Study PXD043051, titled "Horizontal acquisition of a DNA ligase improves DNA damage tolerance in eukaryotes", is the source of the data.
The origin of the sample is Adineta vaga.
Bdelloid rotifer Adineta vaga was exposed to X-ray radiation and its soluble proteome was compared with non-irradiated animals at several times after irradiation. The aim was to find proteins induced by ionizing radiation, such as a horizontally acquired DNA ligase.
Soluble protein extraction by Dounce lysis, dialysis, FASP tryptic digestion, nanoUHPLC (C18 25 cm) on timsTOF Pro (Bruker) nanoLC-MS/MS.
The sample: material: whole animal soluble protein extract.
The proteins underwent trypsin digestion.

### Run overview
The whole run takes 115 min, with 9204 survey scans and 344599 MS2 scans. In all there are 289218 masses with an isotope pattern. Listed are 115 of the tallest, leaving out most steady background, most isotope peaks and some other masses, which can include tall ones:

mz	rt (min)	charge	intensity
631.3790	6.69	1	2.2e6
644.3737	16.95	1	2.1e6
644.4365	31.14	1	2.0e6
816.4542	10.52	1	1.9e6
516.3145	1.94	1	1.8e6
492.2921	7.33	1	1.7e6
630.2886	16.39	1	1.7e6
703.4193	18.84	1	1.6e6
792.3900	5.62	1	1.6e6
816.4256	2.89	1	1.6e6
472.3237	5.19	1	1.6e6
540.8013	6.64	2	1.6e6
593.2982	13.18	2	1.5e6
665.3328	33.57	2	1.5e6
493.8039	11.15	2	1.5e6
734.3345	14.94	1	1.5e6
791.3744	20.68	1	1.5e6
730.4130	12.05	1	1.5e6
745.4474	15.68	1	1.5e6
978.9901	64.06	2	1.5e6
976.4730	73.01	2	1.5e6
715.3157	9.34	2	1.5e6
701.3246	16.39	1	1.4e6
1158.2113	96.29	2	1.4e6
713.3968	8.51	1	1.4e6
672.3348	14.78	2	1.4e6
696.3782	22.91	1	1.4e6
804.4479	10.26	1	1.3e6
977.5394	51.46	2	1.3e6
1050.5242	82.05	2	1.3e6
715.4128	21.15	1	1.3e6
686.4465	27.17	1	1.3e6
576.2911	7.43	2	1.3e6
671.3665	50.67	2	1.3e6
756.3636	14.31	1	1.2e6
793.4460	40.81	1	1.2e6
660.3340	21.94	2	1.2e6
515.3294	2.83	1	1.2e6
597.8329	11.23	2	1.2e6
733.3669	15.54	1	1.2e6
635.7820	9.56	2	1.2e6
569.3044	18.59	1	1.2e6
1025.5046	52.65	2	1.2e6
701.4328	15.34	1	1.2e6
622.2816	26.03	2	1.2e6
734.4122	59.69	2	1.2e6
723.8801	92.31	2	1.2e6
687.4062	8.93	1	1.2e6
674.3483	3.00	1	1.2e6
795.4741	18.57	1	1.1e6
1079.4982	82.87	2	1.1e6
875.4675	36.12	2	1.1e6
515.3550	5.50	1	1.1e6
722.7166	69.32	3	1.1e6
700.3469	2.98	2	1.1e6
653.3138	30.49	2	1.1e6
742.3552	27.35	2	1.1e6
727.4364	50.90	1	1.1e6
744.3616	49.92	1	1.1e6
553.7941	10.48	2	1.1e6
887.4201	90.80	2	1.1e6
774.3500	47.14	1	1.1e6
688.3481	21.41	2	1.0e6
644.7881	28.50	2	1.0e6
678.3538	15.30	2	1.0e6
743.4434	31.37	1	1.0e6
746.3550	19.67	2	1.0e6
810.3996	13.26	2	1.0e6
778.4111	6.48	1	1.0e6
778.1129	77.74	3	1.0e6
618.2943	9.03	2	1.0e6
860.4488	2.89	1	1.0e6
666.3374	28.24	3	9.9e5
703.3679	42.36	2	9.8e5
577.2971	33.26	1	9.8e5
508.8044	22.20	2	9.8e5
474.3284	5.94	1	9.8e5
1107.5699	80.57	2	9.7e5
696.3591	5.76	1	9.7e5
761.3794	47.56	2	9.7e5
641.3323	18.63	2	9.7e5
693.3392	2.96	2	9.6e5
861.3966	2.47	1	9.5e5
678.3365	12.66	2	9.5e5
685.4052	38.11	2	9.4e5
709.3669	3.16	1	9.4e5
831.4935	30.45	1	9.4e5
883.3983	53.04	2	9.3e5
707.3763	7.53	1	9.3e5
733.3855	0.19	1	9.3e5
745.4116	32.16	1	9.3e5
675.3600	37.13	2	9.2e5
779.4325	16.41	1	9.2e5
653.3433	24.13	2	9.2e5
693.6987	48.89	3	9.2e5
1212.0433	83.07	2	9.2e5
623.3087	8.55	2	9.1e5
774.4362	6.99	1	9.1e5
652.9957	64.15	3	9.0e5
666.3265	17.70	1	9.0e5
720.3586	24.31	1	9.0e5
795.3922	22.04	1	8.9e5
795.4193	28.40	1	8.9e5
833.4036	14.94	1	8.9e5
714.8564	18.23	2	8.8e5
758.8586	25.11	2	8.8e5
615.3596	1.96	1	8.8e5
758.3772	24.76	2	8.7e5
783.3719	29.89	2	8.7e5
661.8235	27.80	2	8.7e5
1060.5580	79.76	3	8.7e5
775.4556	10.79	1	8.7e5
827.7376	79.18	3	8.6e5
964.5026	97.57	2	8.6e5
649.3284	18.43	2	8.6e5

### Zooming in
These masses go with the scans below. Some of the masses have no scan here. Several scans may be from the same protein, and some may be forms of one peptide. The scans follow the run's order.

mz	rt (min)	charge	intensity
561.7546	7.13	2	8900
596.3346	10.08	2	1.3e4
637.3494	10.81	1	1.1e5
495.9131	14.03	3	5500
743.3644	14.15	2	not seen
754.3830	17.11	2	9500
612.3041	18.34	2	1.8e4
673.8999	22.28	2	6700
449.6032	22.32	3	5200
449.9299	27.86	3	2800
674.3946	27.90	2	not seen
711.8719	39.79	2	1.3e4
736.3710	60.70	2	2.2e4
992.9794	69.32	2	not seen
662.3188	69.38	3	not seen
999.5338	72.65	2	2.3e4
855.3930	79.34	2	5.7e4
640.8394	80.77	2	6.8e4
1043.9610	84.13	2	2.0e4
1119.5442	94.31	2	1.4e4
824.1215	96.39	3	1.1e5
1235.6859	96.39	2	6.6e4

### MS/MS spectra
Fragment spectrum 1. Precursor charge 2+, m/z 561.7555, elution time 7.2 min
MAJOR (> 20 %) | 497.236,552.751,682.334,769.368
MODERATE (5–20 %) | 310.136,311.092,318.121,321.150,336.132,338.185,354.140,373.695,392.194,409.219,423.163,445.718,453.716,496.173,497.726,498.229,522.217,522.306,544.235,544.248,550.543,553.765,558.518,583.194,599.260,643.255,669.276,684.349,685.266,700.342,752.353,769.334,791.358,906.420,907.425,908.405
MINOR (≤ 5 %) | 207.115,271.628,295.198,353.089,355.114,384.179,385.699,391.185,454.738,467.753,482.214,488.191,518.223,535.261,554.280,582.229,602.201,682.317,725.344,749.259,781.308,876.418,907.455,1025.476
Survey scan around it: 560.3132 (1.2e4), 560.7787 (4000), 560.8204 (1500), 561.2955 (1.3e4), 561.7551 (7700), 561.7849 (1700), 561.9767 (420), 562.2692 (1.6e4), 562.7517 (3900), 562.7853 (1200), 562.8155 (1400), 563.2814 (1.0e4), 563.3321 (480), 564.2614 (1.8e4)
Proposed peptide: ESHSC(pam)VAYR
Certainty: 70%
Alternatives: another sequence or form (prob. 30%)
Assigned peaks: {"338.185": "y2", "409.219": "y3", "682.334": "y5", "769.368": "y6", "906.420": "y7", "453.716": "y7 2+", "497.236": "y8 2+", "354.140": "b3", "321.150": "y2-NH3", "392.194": "y3-NH3", "752.353": "y6-NH3", "336.132": "b3-H2O", "423.163": "b4-H2O", "552.751": "p-H2O 2+"}

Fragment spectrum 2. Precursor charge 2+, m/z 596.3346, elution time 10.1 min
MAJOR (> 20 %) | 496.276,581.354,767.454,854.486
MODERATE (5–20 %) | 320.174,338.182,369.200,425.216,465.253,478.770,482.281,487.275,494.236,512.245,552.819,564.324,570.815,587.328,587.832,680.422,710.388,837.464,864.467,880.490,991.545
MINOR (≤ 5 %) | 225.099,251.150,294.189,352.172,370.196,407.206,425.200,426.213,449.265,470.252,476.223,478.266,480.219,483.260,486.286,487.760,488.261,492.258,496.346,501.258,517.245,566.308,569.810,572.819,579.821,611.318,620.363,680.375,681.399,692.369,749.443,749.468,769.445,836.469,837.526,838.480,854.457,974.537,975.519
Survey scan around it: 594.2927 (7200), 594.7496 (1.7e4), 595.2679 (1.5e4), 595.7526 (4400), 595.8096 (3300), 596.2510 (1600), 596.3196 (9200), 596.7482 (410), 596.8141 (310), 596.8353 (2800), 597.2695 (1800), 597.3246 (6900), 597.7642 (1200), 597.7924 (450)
Proposed peptide: none found

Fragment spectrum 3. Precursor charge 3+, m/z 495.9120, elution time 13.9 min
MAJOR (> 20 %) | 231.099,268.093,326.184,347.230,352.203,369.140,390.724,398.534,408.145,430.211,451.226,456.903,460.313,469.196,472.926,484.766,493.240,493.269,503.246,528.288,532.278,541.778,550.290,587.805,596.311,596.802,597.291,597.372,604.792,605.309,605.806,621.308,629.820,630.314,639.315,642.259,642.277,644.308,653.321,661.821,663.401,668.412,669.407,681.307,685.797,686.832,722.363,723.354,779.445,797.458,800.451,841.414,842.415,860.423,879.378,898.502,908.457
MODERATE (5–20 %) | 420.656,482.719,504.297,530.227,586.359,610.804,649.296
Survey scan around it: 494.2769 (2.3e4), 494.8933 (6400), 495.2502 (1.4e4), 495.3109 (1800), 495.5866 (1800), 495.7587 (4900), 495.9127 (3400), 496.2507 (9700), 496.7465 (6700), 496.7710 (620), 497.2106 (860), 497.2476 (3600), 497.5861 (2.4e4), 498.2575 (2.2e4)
Proposed peptide: EEQNSTEAHLTVK
Certainty: 99%
Assigned peaks: {"347.230": "y3", "460.313": "y4", "597.372": "y5", "668.412": "y6", "797.458": "y7", "898.502": "y8", "493.269": "y9 2+", "550.290": "y10 2+", "779.445": "y7-H2O", "541.778": "y10-NH3 2+", "605.806": "y11-NH3 2+", "369.140": "b3-H2O", "231.099": "a2"}

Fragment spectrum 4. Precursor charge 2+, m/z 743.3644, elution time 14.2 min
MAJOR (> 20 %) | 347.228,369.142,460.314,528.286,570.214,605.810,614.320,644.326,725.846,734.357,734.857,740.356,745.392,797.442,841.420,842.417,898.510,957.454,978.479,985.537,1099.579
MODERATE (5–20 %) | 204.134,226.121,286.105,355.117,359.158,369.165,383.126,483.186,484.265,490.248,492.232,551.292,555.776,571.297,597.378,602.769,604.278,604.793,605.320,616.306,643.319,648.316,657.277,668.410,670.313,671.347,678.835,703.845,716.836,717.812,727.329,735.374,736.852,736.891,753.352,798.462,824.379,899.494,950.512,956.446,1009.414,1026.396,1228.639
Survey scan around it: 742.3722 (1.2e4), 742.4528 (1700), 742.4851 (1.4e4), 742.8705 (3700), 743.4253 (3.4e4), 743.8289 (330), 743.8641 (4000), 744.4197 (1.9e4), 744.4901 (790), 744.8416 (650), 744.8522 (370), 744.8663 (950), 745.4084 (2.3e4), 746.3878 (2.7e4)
The same neutral mass as scan 3, in a different charge state and at about the same time. Shared peaks include scan 3's y3, y4, y5, y6, y7 and y8.
Proposed peptide: EEQNSTEAHLTVK
Certainty: 99%
Assigned peaks: {"347.228": "y3", "460.314": "y4", "597.378": "y5", "668.410": "y6", "797.442": "y7", "898.510": "y8", "985.537": "y9", "1099.579": "y10", "614.320": "y11 2+", "678.835": "y12 2+", "1026.396": "b9", "670.313": "b12 2+", "484.265": "y9-H2O 2+", "605.320": "y11-H2O 2+", "605.810": "y11-NH3 2+", "369.142": "b3-H2O", "483.186": "b4-H2O", "570.214": "b5-H2O", "359.158": "a3", "734.357": "p-H2O 2+", "734.857": "p-NH3 2+"}
Probably mixed in: IYGATHPTDPQQR (2+, m/z 742.37): y4 528.286, b6 643.319, b8 841.420, b9 956.446, y8 978.479

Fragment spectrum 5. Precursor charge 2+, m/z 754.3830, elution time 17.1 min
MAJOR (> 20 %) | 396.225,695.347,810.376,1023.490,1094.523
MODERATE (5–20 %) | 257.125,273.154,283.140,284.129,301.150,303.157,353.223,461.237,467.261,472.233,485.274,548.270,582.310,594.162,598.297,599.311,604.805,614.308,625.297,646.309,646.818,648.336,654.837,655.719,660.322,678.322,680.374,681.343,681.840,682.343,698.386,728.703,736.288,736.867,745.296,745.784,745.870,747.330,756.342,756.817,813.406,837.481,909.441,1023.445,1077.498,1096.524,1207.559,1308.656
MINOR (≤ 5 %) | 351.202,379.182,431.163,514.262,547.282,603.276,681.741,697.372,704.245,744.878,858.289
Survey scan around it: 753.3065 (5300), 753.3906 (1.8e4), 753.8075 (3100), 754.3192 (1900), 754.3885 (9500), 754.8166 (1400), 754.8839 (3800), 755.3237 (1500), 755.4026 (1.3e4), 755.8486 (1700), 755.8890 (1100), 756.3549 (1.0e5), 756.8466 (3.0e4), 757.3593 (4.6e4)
Proposed peptide: AQTIANVDPHANEK
Certainty: 99%
Assigned peaks: {"461.237": "y4", "598.297": "y5", "695.347": "y6", "810.376": "y7", "909.441": "y8", "1023.490": "y9", "1094.523": "y10", "1308.656": "y12", "654.837": "y12 2+", "301.150": "b3", "485.274": "b5", "599.311": "b6", "698.386": "b7", "813.406": "b8", "678.322": "y6-NH3", "1077.498": "y10-NH3", "646.309": "y12-NH3 2+", "283.140": "b3-H2O", "284.129": "b3-NH3", "396.225": "b4-H2O", "467.261": "b5-H2O", "680.374": "b7-H2O", "273.154": "a3", "745.870": "p-NH3 2+"}

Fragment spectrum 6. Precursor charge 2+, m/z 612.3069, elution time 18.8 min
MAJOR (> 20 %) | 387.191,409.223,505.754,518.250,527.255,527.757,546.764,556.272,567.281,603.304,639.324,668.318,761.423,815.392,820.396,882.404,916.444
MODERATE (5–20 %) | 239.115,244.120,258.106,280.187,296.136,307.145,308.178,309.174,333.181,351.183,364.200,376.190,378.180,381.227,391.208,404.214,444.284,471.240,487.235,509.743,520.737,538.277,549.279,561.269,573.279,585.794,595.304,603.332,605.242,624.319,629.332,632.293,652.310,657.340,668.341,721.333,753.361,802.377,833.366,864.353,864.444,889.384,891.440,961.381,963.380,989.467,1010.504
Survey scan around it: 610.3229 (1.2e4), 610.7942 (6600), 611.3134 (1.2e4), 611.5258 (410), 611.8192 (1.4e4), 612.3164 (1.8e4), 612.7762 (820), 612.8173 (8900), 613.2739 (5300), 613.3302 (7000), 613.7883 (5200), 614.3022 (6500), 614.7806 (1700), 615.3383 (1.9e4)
Proposed peptide: unassigned

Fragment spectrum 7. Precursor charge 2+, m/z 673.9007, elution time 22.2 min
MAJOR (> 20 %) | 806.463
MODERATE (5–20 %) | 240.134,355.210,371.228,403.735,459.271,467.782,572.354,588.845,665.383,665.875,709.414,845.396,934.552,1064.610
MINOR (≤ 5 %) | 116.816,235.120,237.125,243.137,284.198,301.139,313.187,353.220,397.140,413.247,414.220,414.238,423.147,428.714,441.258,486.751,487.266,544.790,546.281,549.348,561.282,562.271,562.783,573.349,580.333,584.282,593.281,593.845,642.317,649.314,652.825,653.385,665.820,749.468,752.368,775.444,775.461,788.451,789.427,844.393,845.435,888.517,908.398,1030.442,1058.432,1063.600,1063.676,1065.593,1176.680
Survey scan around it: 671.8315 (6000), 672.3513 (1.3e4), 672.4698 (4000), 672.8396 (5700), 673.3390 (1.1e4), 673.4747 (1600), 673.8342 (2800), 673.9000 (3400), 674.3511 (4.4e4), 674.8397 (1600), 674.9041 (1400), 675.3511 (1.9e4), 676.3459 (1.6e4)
Proposed peptide: AVLEKPHIINGR
Certainty: 99%
Assigned peaks: {"459.271": "y4", "572.354": "y5", "709.414": "y6", "355.210": "y6 2+", "806.463": "y7", "403.735": "y7 2+", "934.552": "y8", "467.782": "y8 2+", "1063.600": "y9", "1176.680": "y10", "588.845": "y10 2+", "284.198": "b3", "413.247": "b4", "775.444": "b7", "888.517": "b8", "441.258": "y4-H2O", "789.427": "y7-NH3", "580.333": "y10-NH3 2+", "665.383": "p-NH3 2+", "235.120": "internal-PH", "353.220": "internal-LEK-H2O", "371.228": "internal-LEK"}

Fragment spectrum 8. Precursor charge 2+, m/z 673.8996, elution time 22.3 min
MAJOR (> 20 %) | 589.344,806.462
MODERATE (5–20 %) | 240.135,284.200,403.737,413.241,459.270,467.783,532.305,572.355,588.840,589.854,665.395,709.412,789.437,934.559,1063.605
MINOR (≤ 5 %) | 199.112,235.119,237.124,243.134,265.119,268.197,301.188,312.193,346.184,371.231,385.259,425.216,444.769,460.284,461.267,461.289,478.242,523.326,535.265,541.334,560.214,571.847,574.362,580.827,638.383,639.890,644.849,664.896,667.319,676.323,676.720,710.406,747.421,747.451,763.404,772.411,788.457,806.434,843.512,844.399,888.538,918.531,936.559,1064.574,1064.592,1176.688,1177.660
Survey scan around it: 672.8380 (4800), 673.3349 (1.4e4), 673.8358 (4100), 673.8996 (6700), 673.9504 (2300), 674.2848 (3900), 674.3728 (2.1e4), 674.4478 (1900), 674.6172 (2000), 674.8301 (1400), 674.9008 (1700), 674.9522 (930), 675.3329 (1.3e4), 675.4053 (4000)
Same precursor as scan 7 and at about the same time. The peaks in common include scan 7's y6, y7, y7 2+, y8, y8 2+, y9, y10 and y10 2+.
Proposed peptide: AVLEKPHIINGR
Certainty: 99%
Assigned peaks: {"346.184": "y3", "459.270": "y4", "572.355": "y5", "709.412": "y6", "806.462": "y7", "403.737": "y7 2+", "934.559": "y8", "467.783": "y8 2+", "1063.605": "y9", "532.305": "y9 2+", "1176.688": "y10", "588.840": "y10 2+", "284.200": "b3", "413.241": "b4", "541.334": "b5", "638.383": "b6", "888.538": "b8", "444.769": "b8 2+", "789.437": "y7-NH3", "523.326": "b5-H2O", "664.896": "p-H2O 2+", "665.395": "p-NH3 2+", "235.119": "internal-PH", "243.134": "internal-LE", "371.231": "internal-LEK", "461.289": "internal-PHII"}

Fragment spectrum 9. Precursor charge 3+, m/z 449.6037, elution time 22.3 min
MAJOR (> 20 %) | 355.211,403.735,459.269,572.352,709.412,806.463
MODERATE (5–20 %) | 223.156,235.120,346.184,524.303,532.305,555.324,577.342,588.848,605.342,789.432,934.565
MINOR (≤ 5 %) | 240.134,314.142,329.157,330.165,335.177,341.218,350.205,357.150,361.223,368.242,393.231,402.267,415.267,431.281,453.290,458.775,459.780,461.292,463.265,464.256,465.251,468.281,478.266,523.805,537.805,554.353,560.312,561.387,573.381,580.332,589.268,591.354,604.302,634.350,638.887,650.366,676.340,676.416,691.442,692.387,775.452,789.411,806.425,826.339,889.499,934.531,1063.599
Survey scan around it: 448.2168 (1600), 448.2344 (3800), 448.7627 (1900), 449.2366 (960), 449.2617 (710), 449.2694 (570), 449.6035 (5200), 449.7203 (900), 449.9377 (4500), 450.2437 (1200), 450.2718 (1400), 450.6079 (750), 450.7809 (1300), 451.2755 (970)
Same neutral mass as scan 7, in a different charge state and at about the same time. Shared peaks include scan 7's y5, y6, y6 2+, y7, y7 2+, y8, y9 and y10 2+.
Proposed peptide: AVLEKPHIINGR
Certainty: 99%
Assigned peaks: {"346.184": "y3", "459.269": "y4", "572.352": "y5", "709.412": "y6", "355.211": "y6 2+", "806.463": "y7", "403.735": "y7 2+", "934.565": "y8", "1063.599": "y9", "532.305": "y9 2+", "588.848": "y10 2+", "775.452": "b7", "329.157": "y3-NH3", "555.324": "y5-NH3", "692.387": "y6-NH3", "789.432": "y7-NH3", "580.332": "y10-NH3 2+", "524.303": "b5-NH3", "235.120": "internal-PH", "341.218": "internal-IIN", "468.281": "internal-LEKP"}

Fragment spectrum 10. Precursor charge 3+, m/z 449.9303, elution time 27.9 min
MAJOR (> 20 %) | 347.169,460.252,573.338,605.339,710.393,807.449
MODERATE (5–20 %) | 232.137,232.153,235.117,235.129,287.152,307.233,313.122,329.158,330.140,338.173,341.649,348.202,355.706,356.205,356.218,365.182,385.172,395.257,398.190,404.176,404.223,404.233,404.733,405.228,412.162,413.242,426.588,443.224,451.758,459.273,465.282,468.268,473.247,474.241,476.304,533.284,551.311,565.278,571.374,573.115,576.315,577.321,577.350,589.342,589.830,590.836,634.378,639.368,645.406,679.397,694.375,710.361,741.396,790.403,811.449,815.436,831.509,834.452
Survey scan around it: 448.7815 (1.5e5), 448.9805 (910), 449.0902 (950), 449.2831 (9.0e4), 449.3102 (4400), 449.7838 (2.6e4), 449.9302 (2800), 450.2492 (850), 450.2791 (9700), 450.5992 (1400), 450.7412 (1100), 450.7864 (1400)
Relative to scan 9, this peptide measures about 0.98 Da heavier. Shifted by that mass, divided by the ion's charge: scan 9's y3 to 347.169, y4 to 460.252, y5 to 573.338, y6 to 710.393, y6 2+ to 355.706.
Proposed peptide: AVLEKPHIIN(deam)GR
Certainty: 90%
Assigned peaks: {"232.137": "y2", "347.169": "y3", "460.252": "y4", "573.338": "y5", "710.393": "y6", "355.706": "y6 2+", "807.449": "y7", "404.223": "y7 2+", "468.268": "y8 2+", "589.342": "y10 2+", "413.242": "b4", "329.158": "y3-H2O", "330.140": "y3-NH3", "443.224": "y4-NH3", "235.117": "internal-PH", "348.202": "internal-PHI", "576.315": "internal-PHIIN(deam)"}

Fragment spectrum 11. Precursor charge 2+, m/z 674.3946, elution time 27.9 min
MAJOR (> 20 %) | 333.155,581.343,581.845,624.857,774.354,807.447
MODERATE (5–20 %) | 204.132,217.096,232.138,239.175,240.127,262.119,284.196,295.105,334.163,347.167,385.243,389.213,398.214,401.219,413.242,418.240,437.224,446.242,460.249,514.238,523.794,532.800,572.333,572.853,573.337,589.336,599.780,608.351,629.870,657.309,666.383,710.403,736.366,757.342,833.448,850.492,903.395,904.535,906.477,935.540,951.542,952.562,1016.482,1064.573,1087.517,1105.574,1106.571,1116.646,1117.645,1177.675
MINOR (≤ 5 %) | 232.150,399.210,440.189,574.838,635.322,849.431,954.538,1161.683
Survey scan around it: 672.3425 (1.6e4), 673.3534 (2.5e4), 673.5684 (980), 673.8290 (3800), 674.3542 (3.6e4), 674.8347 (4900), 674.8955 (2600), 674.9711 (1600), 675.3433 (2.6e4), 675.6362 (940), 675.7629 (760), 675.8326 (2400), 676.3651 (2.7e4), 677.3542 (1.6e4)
The same neutral mass as scan 10, at another charge and at about the same time. Recurring here: that scan's b4, y2, y3, y4, y5, y6, y7 and y10 2+.
Proposed peptide: AVLEKPHIIN(deam)GR
Certainty: 98%
Assigned peaks: {"232.138": "y2", "347.167": "y3", "460.249": "y4", "573.337": "y5", "710.403": "y6", "807.447": "y7", "935.540": "y8", "1064.573": "y9", "532.800": "y9 2+", "1177.675": "y10", "589.336": "y10 2+", "284.196": "b3", "413.242": "b4", "1116.646": "b10", "523.794": "y9-H2O 2+", "629.870": "y11-H2O 2+", "385.243": "a4", "1117.645": "b10 M+1"}

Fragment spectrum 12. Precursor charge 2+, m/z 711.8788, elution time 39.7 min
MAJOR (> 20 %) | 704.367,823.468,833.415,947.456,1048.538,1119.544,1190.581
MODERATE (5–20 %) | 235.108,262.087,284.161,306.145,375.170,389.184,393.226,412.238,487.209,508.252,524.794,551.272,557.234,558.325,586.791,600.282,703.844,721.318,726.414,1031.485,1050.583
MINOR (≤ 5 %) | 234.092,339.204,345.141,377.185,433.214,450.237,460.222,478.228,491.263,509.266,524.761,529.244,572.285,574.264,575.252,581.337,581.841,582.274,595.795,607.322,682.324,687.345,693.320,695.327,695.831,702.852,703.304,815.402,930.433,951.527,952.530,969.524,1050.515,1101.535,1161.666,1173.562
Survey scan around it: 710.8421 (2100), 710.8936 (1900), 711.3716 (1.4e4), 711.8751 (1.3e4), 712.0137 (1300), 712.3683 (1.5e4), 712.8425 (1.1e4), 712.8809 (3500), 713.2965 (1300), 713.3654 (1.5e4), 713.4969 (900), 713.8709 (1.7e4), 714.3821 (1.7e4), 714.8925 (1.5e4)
Proposed peptide: TC(cam)LPGAPPAPSNIK
Certainty: 99%
Assigned peaks: {"558.325": "y5", "726.414": "y7", "823.468": "y8", "412.238": "y8 2+", "951.527": "y10", "524.794": "y11 2+", "1161.666": "y12", "581.337": "y12 2+", "262.087": "b2", "375.170": "b3", "529.244": "b5", "600.282": "b6", "582.274": "b6-H2O", "234.092": "a2", "572.285": "a6", "339.204": "internal-LPGA", "450.237": "internal-PPAPS", "491.263": "internal-PGAPPA", "581.841": "y12 2+ M+1", "952.530": "y10 M+1"}

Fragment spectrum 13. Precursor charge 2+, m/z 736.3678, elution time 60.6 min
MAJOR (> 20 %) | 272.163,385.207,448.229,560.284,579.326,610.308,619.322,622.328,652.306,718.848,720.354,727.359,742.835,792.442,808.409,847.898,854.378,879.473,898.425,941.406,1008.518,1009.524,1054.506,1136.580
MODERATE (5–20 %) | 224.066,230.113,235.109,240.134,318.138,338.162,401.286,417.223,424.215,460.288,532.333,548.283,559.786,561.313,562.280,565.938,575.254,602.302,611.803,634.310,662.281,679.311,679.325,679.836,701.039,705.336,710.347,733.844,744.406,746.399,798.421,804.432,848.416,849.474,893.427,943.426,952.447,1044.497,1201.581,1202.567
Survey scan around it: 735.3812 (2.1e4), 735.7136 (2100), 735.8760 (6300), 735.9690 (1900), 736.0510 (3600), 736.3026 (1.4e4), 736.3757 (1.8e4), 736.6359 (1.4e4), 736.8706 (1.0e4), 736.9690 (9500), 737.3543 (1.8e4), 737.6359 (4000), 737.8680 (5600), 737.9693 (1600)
Proposed peptide: SFTQESPYMLIR
Certainty: 99%
Assigned peaks: {"401.286": "y3", "532.333": "y4", "792.442": "y6", "879.473": "y7", "1008.518": "y8", "1136.580": "y9", "619.322": "y10 2+", "235.109": "b2", "559.786": "y9-H2O 2+", "560.284": "y9-NH3 2+", "610.308": "y10-H2O 2+", "575.254": "b5-H2O", "662.281": "b6-H2O", "727.359": "p-H2O 2+"}

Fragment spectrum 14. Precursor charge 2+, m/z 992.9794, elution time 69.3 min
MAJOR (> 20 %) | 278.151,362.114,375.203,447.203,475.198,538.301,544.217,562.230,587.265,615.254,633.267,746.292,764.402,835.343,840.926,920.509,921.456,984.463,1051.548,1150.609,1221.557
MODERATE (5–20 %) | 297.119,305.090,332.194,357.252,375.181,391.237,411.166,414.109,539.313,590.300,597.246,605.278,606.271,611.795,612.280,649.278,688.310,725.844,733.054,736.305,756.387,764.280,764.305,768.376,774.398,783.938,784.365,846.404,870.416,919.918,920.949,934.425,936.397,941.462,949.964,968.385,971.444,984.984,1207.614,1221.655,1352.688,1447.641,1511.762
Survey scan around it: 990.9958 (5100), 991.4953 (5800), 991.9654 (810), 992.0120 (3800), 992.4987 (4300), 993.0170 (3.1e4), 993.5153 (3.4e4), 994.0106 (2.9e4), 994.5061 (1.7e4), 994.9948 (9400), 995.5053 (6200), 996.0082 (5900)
Proposed peptide: SGC(cam)GISAMAVMRPEFIMK
Certainty: 99%
Assigned peaks: {"278.151": "y2", "391.237": "y3", "538.301": "y4", "764.402": "y6", "920.509": "y7", "1051.548": "y8", "1150.609": "y9", "1221.655": "y10", "1352.688": "y11", "840.926": "y15 2+", "920.949": "y16 2+", "305.090": "b3", "362.114": "b4", "475.198": "b5", "562.230": "b6", "633.267": "b7", "764.305": "b8", "835.343": "b9", "934.425": "b10", "1221.557": "b12", "1447.641": "b14", "919.918": "b17 2+", "544.217": "b6-H2O", "615.254": "b7-H2O", "746.292": "b8-H2O", "447.203": "a5", "736.305": "a8", "984.463": "p-NH3 2+", "921.456": "y16 2+ M+1"}

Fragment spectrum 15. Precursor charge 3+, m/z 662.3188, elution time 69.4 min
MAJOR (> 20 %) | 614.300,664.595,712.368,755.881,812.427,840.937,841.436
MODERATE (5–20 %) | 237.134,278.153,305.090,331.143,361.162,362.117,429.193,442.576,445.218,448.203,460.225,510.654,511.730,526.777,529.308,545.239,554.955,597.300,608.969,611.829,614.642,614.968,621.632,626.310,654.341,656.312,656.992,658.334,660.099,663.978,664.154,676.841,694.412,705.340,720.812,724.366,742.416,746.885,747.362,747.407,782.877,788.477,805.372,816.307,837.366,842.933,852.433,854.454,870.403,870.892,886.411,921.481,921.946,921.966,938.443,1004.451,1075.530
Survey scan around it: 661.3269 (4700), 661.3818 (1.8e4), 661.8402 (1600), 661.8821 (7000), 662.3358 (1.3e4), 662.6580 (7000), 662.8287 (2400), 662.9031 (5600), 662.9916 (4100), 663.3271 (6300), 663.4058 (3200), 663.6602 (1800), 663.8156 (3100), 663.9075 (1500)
The same neutral mass as scan 14, in a different charge state and at about the same time. The peaks in common include scan 14's b3, b4, y2 and y15 2+.
Proposed peptide: SGC(cam)GISAMAVMRPEFIMK
Certainty: 90%
Assigned peaks: {"278.153": "y2", "676.841": "y11 2+", "712.368": "y12 2+", "755.881": "y13 2+", "812.427": "y14 2+", "840.937": "y15 2+", "614.300": "y16 3+", "305.090": "b3", "362.117": "b4", "746.885": "y13-H2O 2+", "656.312": "p-H2O 3+", "331.143": "internal-C(cam)GI", "841.436": "y15 2+ M+1"}

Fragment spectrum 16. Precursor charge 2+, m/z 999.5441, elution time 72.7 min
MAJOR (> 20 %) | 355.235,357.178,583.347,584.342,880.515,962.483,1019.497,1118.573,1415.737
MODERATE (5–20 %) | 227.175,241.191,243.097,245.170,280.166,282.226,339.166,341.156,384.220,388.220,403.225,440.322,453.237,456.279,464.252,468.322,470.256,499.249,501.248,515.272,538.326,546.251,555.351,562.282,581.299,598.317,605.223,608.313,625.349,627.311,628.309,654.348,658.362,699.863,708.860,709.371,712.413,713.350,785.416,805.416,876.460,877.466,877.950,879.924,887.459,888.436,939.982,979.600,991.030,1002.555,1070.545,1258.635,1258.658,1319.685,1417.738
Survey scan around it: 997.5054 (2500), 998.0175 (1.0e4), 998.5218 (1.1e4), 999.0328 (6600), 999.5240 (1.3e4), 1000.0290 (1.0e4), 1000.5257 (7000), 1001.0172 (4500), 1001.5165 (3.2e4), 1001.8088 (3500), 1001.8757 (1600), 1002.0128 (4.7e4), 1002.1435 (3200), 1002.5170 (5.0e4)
Proposed peptide: LLQLDPTVVGSASDTLGSPK
Certainty: 90%
Assigned peaks: {"388.220": "y4", "962.483": "y10", "1019.497": "y11", "1118.573": "y12", "1415.737": "y15", "227.175": "b2", "355.235": "b3", "468.322": "b4", "583.347": "b5", "880.515": "b8", "584.342": "y6-H2O", "501.248": "y11-H2O 2+", "699.863": "y15-NH3 2+", "877.950": "y18-NH3 2+", "440.322": "a4", "555.351": "a5", "991.030": "p-NH3 2+", "357.178": "internal-QLD"}

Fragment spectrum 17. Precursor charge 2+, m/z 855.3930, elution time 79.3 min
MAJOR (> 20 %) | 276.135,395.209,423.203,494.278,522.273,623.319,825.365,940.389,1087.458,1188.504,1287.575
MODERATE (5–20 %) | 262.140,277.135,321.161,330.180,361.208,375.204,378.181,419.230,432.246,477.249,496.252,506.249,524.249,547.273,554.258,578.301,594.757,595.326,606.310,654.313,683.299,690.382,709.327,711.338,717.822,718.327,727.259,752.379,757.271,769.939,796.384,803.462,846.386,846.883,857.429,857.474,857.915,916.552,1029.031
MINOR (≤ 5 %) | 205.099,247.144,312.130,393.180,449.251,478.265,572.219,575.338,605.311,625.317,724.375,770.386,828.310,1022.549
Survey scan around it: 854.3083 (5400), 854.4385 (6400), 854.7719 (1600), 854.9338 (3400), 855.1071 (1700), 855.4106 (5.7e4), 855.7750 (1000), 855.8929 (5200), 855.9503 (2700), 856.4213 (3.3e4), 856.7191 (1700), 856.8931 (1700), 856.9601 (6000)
Proposed peptide: GFAFVTFDDYDAVDK
Certainty: 99%
Assigned peaks: {"262.140": "y2", "361.208": "y3", "432.246": "y4", "547.273": "y5", "825.365": "y7", "940.389": "y8", "1087.458": "y9", "1188.504": "y10", "594.757": "y10 2+", "1287.575": "y11", "717.822": "y12 2+", "205.099": "b2", "276.135": "b3", "423.203": "b4", "522.273": "b5", "623.319": "b6", "770.386": "b7", "605.311": "b6-H2O", "752.379": "b7-H2O", "395.209": "a4", "494.278": "a5", "595.326": "a6", "846.386": "p-H2O 2+", "846.883": "p-NH3 2+", "247.144": "internal-FV", "419.230": "internal-AFVT", "718.327": "y12 2+ M+1"}

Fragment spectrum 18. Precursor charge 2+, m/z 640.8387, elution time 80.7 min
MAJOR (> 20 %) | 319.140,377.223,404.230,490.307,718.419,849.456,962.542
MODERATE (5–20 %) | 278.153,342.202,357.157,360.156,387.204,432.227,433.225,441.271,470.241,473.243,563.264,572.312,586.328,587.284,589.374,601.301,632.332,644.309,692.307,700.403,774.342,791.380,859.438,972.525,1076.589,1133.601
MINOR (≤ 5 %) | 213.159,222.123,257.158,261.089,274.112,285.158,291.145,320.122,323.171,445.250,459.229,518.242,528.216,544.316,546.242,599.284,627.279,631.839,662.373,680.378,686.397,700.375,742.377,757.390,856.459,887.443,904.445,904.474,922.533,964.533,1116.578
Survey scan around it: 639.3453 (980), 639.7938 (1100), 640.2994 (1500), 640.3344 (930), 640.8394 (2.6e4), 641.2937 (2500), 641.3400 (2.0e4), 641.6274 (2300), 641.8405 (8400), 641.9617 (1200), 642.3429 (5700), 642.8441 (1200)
Proposed peptide: no reliable match

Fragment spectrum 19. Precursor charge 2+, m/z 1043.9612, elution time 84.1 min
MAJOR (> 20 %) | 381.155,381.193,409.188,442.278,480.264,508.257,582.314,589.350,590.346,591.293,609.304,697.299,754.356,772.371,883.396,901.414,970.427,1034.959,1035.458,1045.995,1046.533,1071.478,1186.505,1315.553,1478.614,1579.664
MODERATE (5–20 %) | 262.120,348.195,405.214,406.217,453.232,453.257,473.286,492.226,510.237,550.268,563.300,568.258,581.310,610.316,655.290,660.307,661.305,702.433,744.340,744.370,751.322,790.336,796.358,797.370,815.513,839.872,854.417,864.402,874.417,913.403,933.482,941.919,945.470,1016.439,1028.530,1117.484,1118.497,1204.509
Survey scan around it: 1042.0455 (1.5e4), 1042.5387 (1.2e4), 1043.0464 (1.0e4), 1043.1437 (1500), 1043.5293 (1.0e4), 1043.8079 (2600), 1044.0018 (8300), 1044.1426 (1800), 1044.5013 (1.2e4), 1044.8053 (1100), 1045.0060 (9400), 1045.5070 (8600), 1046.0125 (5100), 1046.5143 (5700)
Proposed peptide: GFGFVTYEDTSSVEDFMR
Certainty: 99%
Assigned peaks: {"453.232": "y3", "568.258": "y4", "697.299": "y5", "796.358": "y6", "883.396": "y7", "970.427": "y8", "1071.478": "y9", "1186.505": "y10", "1315.553": "y11", "1478.614": "y12", "1579.664": "y13", "790.336": "y13 2+", "839.872": "y14 2+", "913.403": "y15 2+", "941.919": "y16 2+", "262.120": "b3", "409.188": "b4", "508.257": "b5", "609.304": "b6", "772.371": "b7", "901.414": "b8", "1016.439": "b9", "1117.484": "b10", "1204.509": "b11", "591.293": "b6-H2O", "754.356": "b7-H2O", "381.193": "a4", "480.264": "a5", "581.310": "a6", "744.370": "a7", "1034.959": "p-H2O 2+", "1035.458": "p-NH3 2+", "348.195": "internal-FVT", "405.214": "internal-GFVT", "1118.497": "b10 M+1"}
Probably mixed in: DHQPC(cam)IIFMDEIDAIGGR (2+, m/z 1043.99): b3 381.155, y5 473.286, b6 751.322, b7 864.402, y9 945.470

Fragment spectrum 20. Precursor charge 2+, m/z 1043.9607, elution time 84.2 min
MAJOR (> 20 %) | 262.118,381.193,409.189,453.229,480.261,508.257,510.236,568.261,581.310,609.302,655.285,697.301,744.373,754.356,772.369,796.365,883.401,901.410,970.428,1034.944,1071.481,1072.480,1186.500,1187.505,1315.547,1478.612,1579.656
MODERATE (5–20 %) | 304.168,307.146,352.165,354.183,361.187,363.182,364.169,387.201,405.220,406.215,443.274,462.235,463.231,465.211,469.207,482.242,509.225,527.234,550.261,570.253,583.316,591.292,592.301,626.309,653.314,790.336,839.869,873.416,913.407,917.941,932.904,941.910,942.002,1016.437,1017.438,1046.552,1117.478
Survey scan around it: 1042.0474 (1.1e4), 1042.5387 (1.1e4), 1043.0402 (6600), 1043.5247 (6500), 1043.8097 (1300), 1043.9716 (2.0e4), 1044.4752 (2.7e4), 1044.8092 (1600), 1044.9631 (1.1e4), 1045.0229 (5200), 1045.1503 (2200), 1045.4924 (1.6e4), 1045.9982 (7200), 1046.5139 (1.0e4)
Same precursor as scan 19 and at about the same time. Recurring here: scan 19's y10, y11, y12, y13, y13 2+, y14 2+, y15 2+ and y16 2+.
Proposed peptide: GFGFVTYEDTSSVEDFMR
Certainty: 99%
Assigned peaks: {"453.229": "y3", "568.261": "y4", "697.301": "y5", "796.365": "y6", "883.401": "y7", "970.428": "y8", "1071.481": "y9", "1186.500": "y10", "1315.547": "y11", "1478.612": "y12", "1579.656": "y13", "790.336": "y13 2+", "839.869": "y14 2+", "913.407": "y15 2+", "941.910": "y16 2+", "262.118": "b3", "409.189": "b4", "508.257": "b5", "609.302": "b6", "772.369": "b7", "901.410": "b8", "1016.437": "b9", "1117.478": "b10", "527.234": "y9-H2O 2+", "932.904": "y16-H2O 2+", "591.292": "b6-H2O", "754.356": "b7-H2O", "381.193": "a4", "480.261": "a5", "581.310": "a6", "744.373": "a7", "873.416": "a8", "1034.944": "p-H2O 2+", "304.168": "internal-GFV", "352.165": "internal-FGF", "1187.505": "y10 M+1"}

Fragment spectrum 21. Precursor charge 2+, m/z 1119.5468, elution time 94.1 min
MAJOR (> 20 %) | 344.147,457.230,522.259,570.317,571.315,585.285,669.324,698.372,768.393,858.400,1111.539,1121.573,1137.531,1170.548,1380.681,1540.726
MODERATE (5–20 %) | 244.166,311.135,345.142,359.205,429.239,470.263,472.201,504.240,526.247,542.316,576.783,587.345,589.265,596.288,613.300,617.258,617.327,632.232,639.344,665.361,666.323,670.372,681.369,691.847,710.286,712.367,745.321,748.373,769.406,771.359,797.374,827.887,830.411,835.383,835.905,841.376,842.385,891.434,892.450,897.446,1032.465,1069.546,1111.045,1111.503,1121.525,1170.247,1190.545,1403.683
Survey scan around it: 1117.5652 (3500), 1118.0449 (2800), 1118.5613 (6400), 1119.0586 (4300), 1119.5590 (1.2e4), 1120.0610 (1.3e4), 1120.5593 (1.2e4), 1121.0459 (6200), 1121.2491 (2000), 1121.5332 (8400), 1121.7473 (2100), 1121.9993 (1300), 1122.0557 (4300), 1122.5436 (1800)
Proposed peptide: IDDLLQC(cam)PIC(cam)LEVFYDPK
Certainty: 99%
Assigned peaks: {"244.166": "y2", "522.259": "y4", "669.324": "y5", "768.393": "y6", "897.446": "y7", "1170.548": "y9", "1380.681": "y11", "1540.726": "y12", "891.434": "y14 2+", "344.147": "b3", "457.230": "b4", "570.317": "b5", "698.372": "b6", "858.400": "b7", "504.240": "y4-H2O", "576.783": "y9-H2O 2+", "841.376": "b7-NH3", "542.316": "a5", "830.411": "a7", "1111.045": "p-NH3 2+", "470.263": "internal-DLLQ", "613.300": "internal-PIC(cam)LE", "712.367": "internal-PIC(cam)LEV", "1111.539": "p-NH3 2+ M+1"}

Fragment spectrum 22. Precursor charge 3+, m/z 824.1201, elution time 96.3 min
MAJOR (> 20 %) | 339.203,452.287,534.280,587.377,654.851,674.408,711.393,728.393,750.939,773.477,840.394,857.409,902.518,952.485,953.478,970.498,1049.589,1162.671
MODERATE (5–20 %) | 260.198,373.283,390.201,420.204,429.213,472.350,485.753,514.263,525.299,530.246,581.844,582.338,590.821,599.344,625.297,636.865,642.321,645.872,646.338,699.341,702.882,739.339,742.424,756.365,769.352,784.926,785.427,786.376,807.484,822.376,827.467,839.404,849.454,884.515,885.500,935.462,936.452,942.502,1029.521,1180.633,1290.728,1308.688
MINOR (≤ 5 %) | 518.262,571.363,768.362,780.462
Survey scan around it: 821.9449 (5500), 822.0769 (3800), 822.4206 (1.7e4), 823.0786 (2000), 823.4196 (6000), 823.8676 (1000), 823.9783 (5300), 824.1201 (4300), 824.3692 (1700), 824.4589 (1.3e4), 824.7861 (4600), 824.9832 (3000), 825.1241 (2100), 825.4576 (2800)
Proposed peptide: NVLKEHQSLLQLEQHELQKR
Certainty: 90%
Assigned peaks: {"534.280": "y8 2+", "1180.633": "y9", "590.821": "y9 2+", "1308.688": "y10", "654.851": "y10 2+", "711.393": "y11 2+", "849.454": "b7", "1049.589": "b9", "525.299": "b9 2+", "1162.671": "b10", "581.844": "b10 2+", "1290.728": "b11", "645.872": "b11 2+", "646.338": "y10-NH3 2+", "702.882": "y11-NH3 2+", "636.865": "b11-H2O 2+"}

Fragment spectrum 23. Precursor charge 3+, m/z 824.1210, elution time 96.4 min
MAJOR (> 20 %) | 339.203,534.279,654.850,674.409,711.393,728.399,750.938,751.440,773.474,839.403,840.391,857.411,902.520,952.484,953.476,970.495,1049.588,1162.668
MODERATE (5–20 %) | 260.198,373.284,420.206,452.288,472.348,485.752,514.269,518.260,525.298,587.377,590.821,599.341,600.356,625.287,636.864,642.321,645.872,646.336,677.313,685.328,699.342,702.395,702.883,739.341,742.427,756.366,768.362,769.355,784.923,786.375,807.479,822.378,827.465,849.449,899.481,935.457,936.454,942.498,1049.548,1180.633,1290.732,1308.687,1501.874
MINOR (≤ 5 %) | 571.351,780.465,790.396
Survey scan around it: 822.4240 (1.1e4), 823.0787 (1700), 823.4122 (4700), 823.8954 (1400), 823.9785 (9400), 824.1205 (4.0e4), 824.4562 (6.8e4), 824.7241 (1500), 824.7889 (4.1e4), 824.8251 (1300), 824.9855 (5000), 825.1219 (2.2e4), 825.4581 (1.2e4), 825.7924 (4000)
Same precursor as scan 22 and at about the same time. Shared peaks include scan 22's b11, b11 2+, y8 2+, y9, y9 2+, y10, y10 2+ and y11 2+.
Proposed peptide: NVLKEHQSLLQLEQHELQKR
Certainty: 90%
Assigned peaks: {"534.279": "y8 2+", "1180.633": "y9", "590.821": "y9 2+", "1308.687": "y10", "654.850": "y10 2+", "711.393": "y11 2+", "849.449": "b7", "1049.588": "b9", "525.298": "b9 2+", "1162.668": "b10", "1290.732": "b11", "645.872": "b11 2+", "702.395": "b12 2+", "899.481": "b15 2+", "1049.548": "y8-H2O", "646.336": "y10-NH3 2+", "702.883": "y11-NH3 2+", "636.864": "b11-H2O 2+"}

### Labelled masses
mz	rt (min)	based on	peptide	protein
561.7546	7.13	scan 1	ESHSC(pam)VAYR (uncertain)	Fibronectin type-III domain-containing protein (A0A815LWW6), if the peptide is right
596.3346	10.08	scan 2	unknown	-
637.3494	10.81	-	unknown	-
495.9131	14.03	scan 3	EEQNSTEAHLTVK	RRM domain-containing protein (A0A816G6W6)
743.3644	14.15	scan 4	EEQNSTEAHLTVK	RRM domain-containing protein (A0A816G6W6)
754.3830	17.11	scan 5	AQTIANVDPHANEK	a variant or close relative of Uncharacterized protein (A0A813VMB8)
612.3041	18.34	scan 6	unknown	-
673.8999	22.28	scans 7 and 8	AVLEKPHIINGR	RRM domain-containing protein (A0A816G6W6)
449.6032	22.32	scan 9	AVLEKPHIINGR	RRM domain-containing protein (A0A816G6W6)
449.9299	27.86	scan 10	AVLEKPHIIN(deam)GR	RRM domain-containing protein (A0A816G6W6)
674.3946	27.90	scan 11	AVLEKPHIIN(deam)GR	RRM domain-containing protein (A0A816G6W6)
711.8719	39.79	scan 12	TC(cam)LPGAPPAPSNIK	Fibronectin type-III domain-containing protein (A0A815LWW6)
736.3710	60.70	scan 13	SFTQESPYMLIR	Uncharacterized protein (A0A813VMB8)
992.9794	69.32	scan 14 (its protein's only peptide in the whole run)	SGC(cam)GISAMAVMRPEFIMK	V-type proton ATPase proteolipid subunit (A0A813SQ51) (rests on one peptide)
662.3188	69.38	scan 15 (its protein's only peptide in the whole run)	SGC(cam)GISAMAVMRPEFIMK	V-type proton ATPase proteolipid subunit (A0A813SQ51) (rests on one peptide)
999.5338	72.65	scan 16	LLQLDPTVVGSASDTLGSPK	Uncharacterized protein (A0A813VMB8)
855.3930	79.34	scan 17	GFAFVTFDDYDAVDK	RRM domain-containing protein (A0A816G6W6)
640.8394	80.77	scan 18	unknown	-
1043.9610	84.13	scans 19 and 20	GFGFVTYEDTSSVEDFMR	a variant or close relative of RRM domain-containing protein (A0A816G6W6)
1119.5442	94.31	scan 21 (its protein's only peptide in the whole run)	IDDLLQC(cam)PIC(cam)LEVFYDPK	RING-type domain-containing protein (A0A815ZIL8) (rests on one peptide)
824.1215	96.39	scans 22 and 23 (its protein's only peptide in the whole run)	NVLKEHQSLLQLEQHELQKR	DUF1868 domain-containing protein (A0A814GF80) (rests on one peptide)
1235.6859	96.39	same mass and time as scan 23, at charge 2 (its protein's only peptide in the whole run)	NVLKEHQSLLQLEQHELQKR	DUF1868 domain-containing protein (A0A814GF80) (rests on one peptide)

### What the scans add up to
- Scans 3, 4, 7, 8, 9, 10, 11, 17, 19 and 20: 4 peptides of RRM domain-containing protein (EDS130_LOCUS15560, A0A816G6W6, Adineta ricciae) or of its close relatives.
- Scans 5, 13 and 16: 3 peptides of Uncharacterized protein (EDS130_LOCUS7168, A0A813VMB8, Adineta ricciae) or of its close relatives.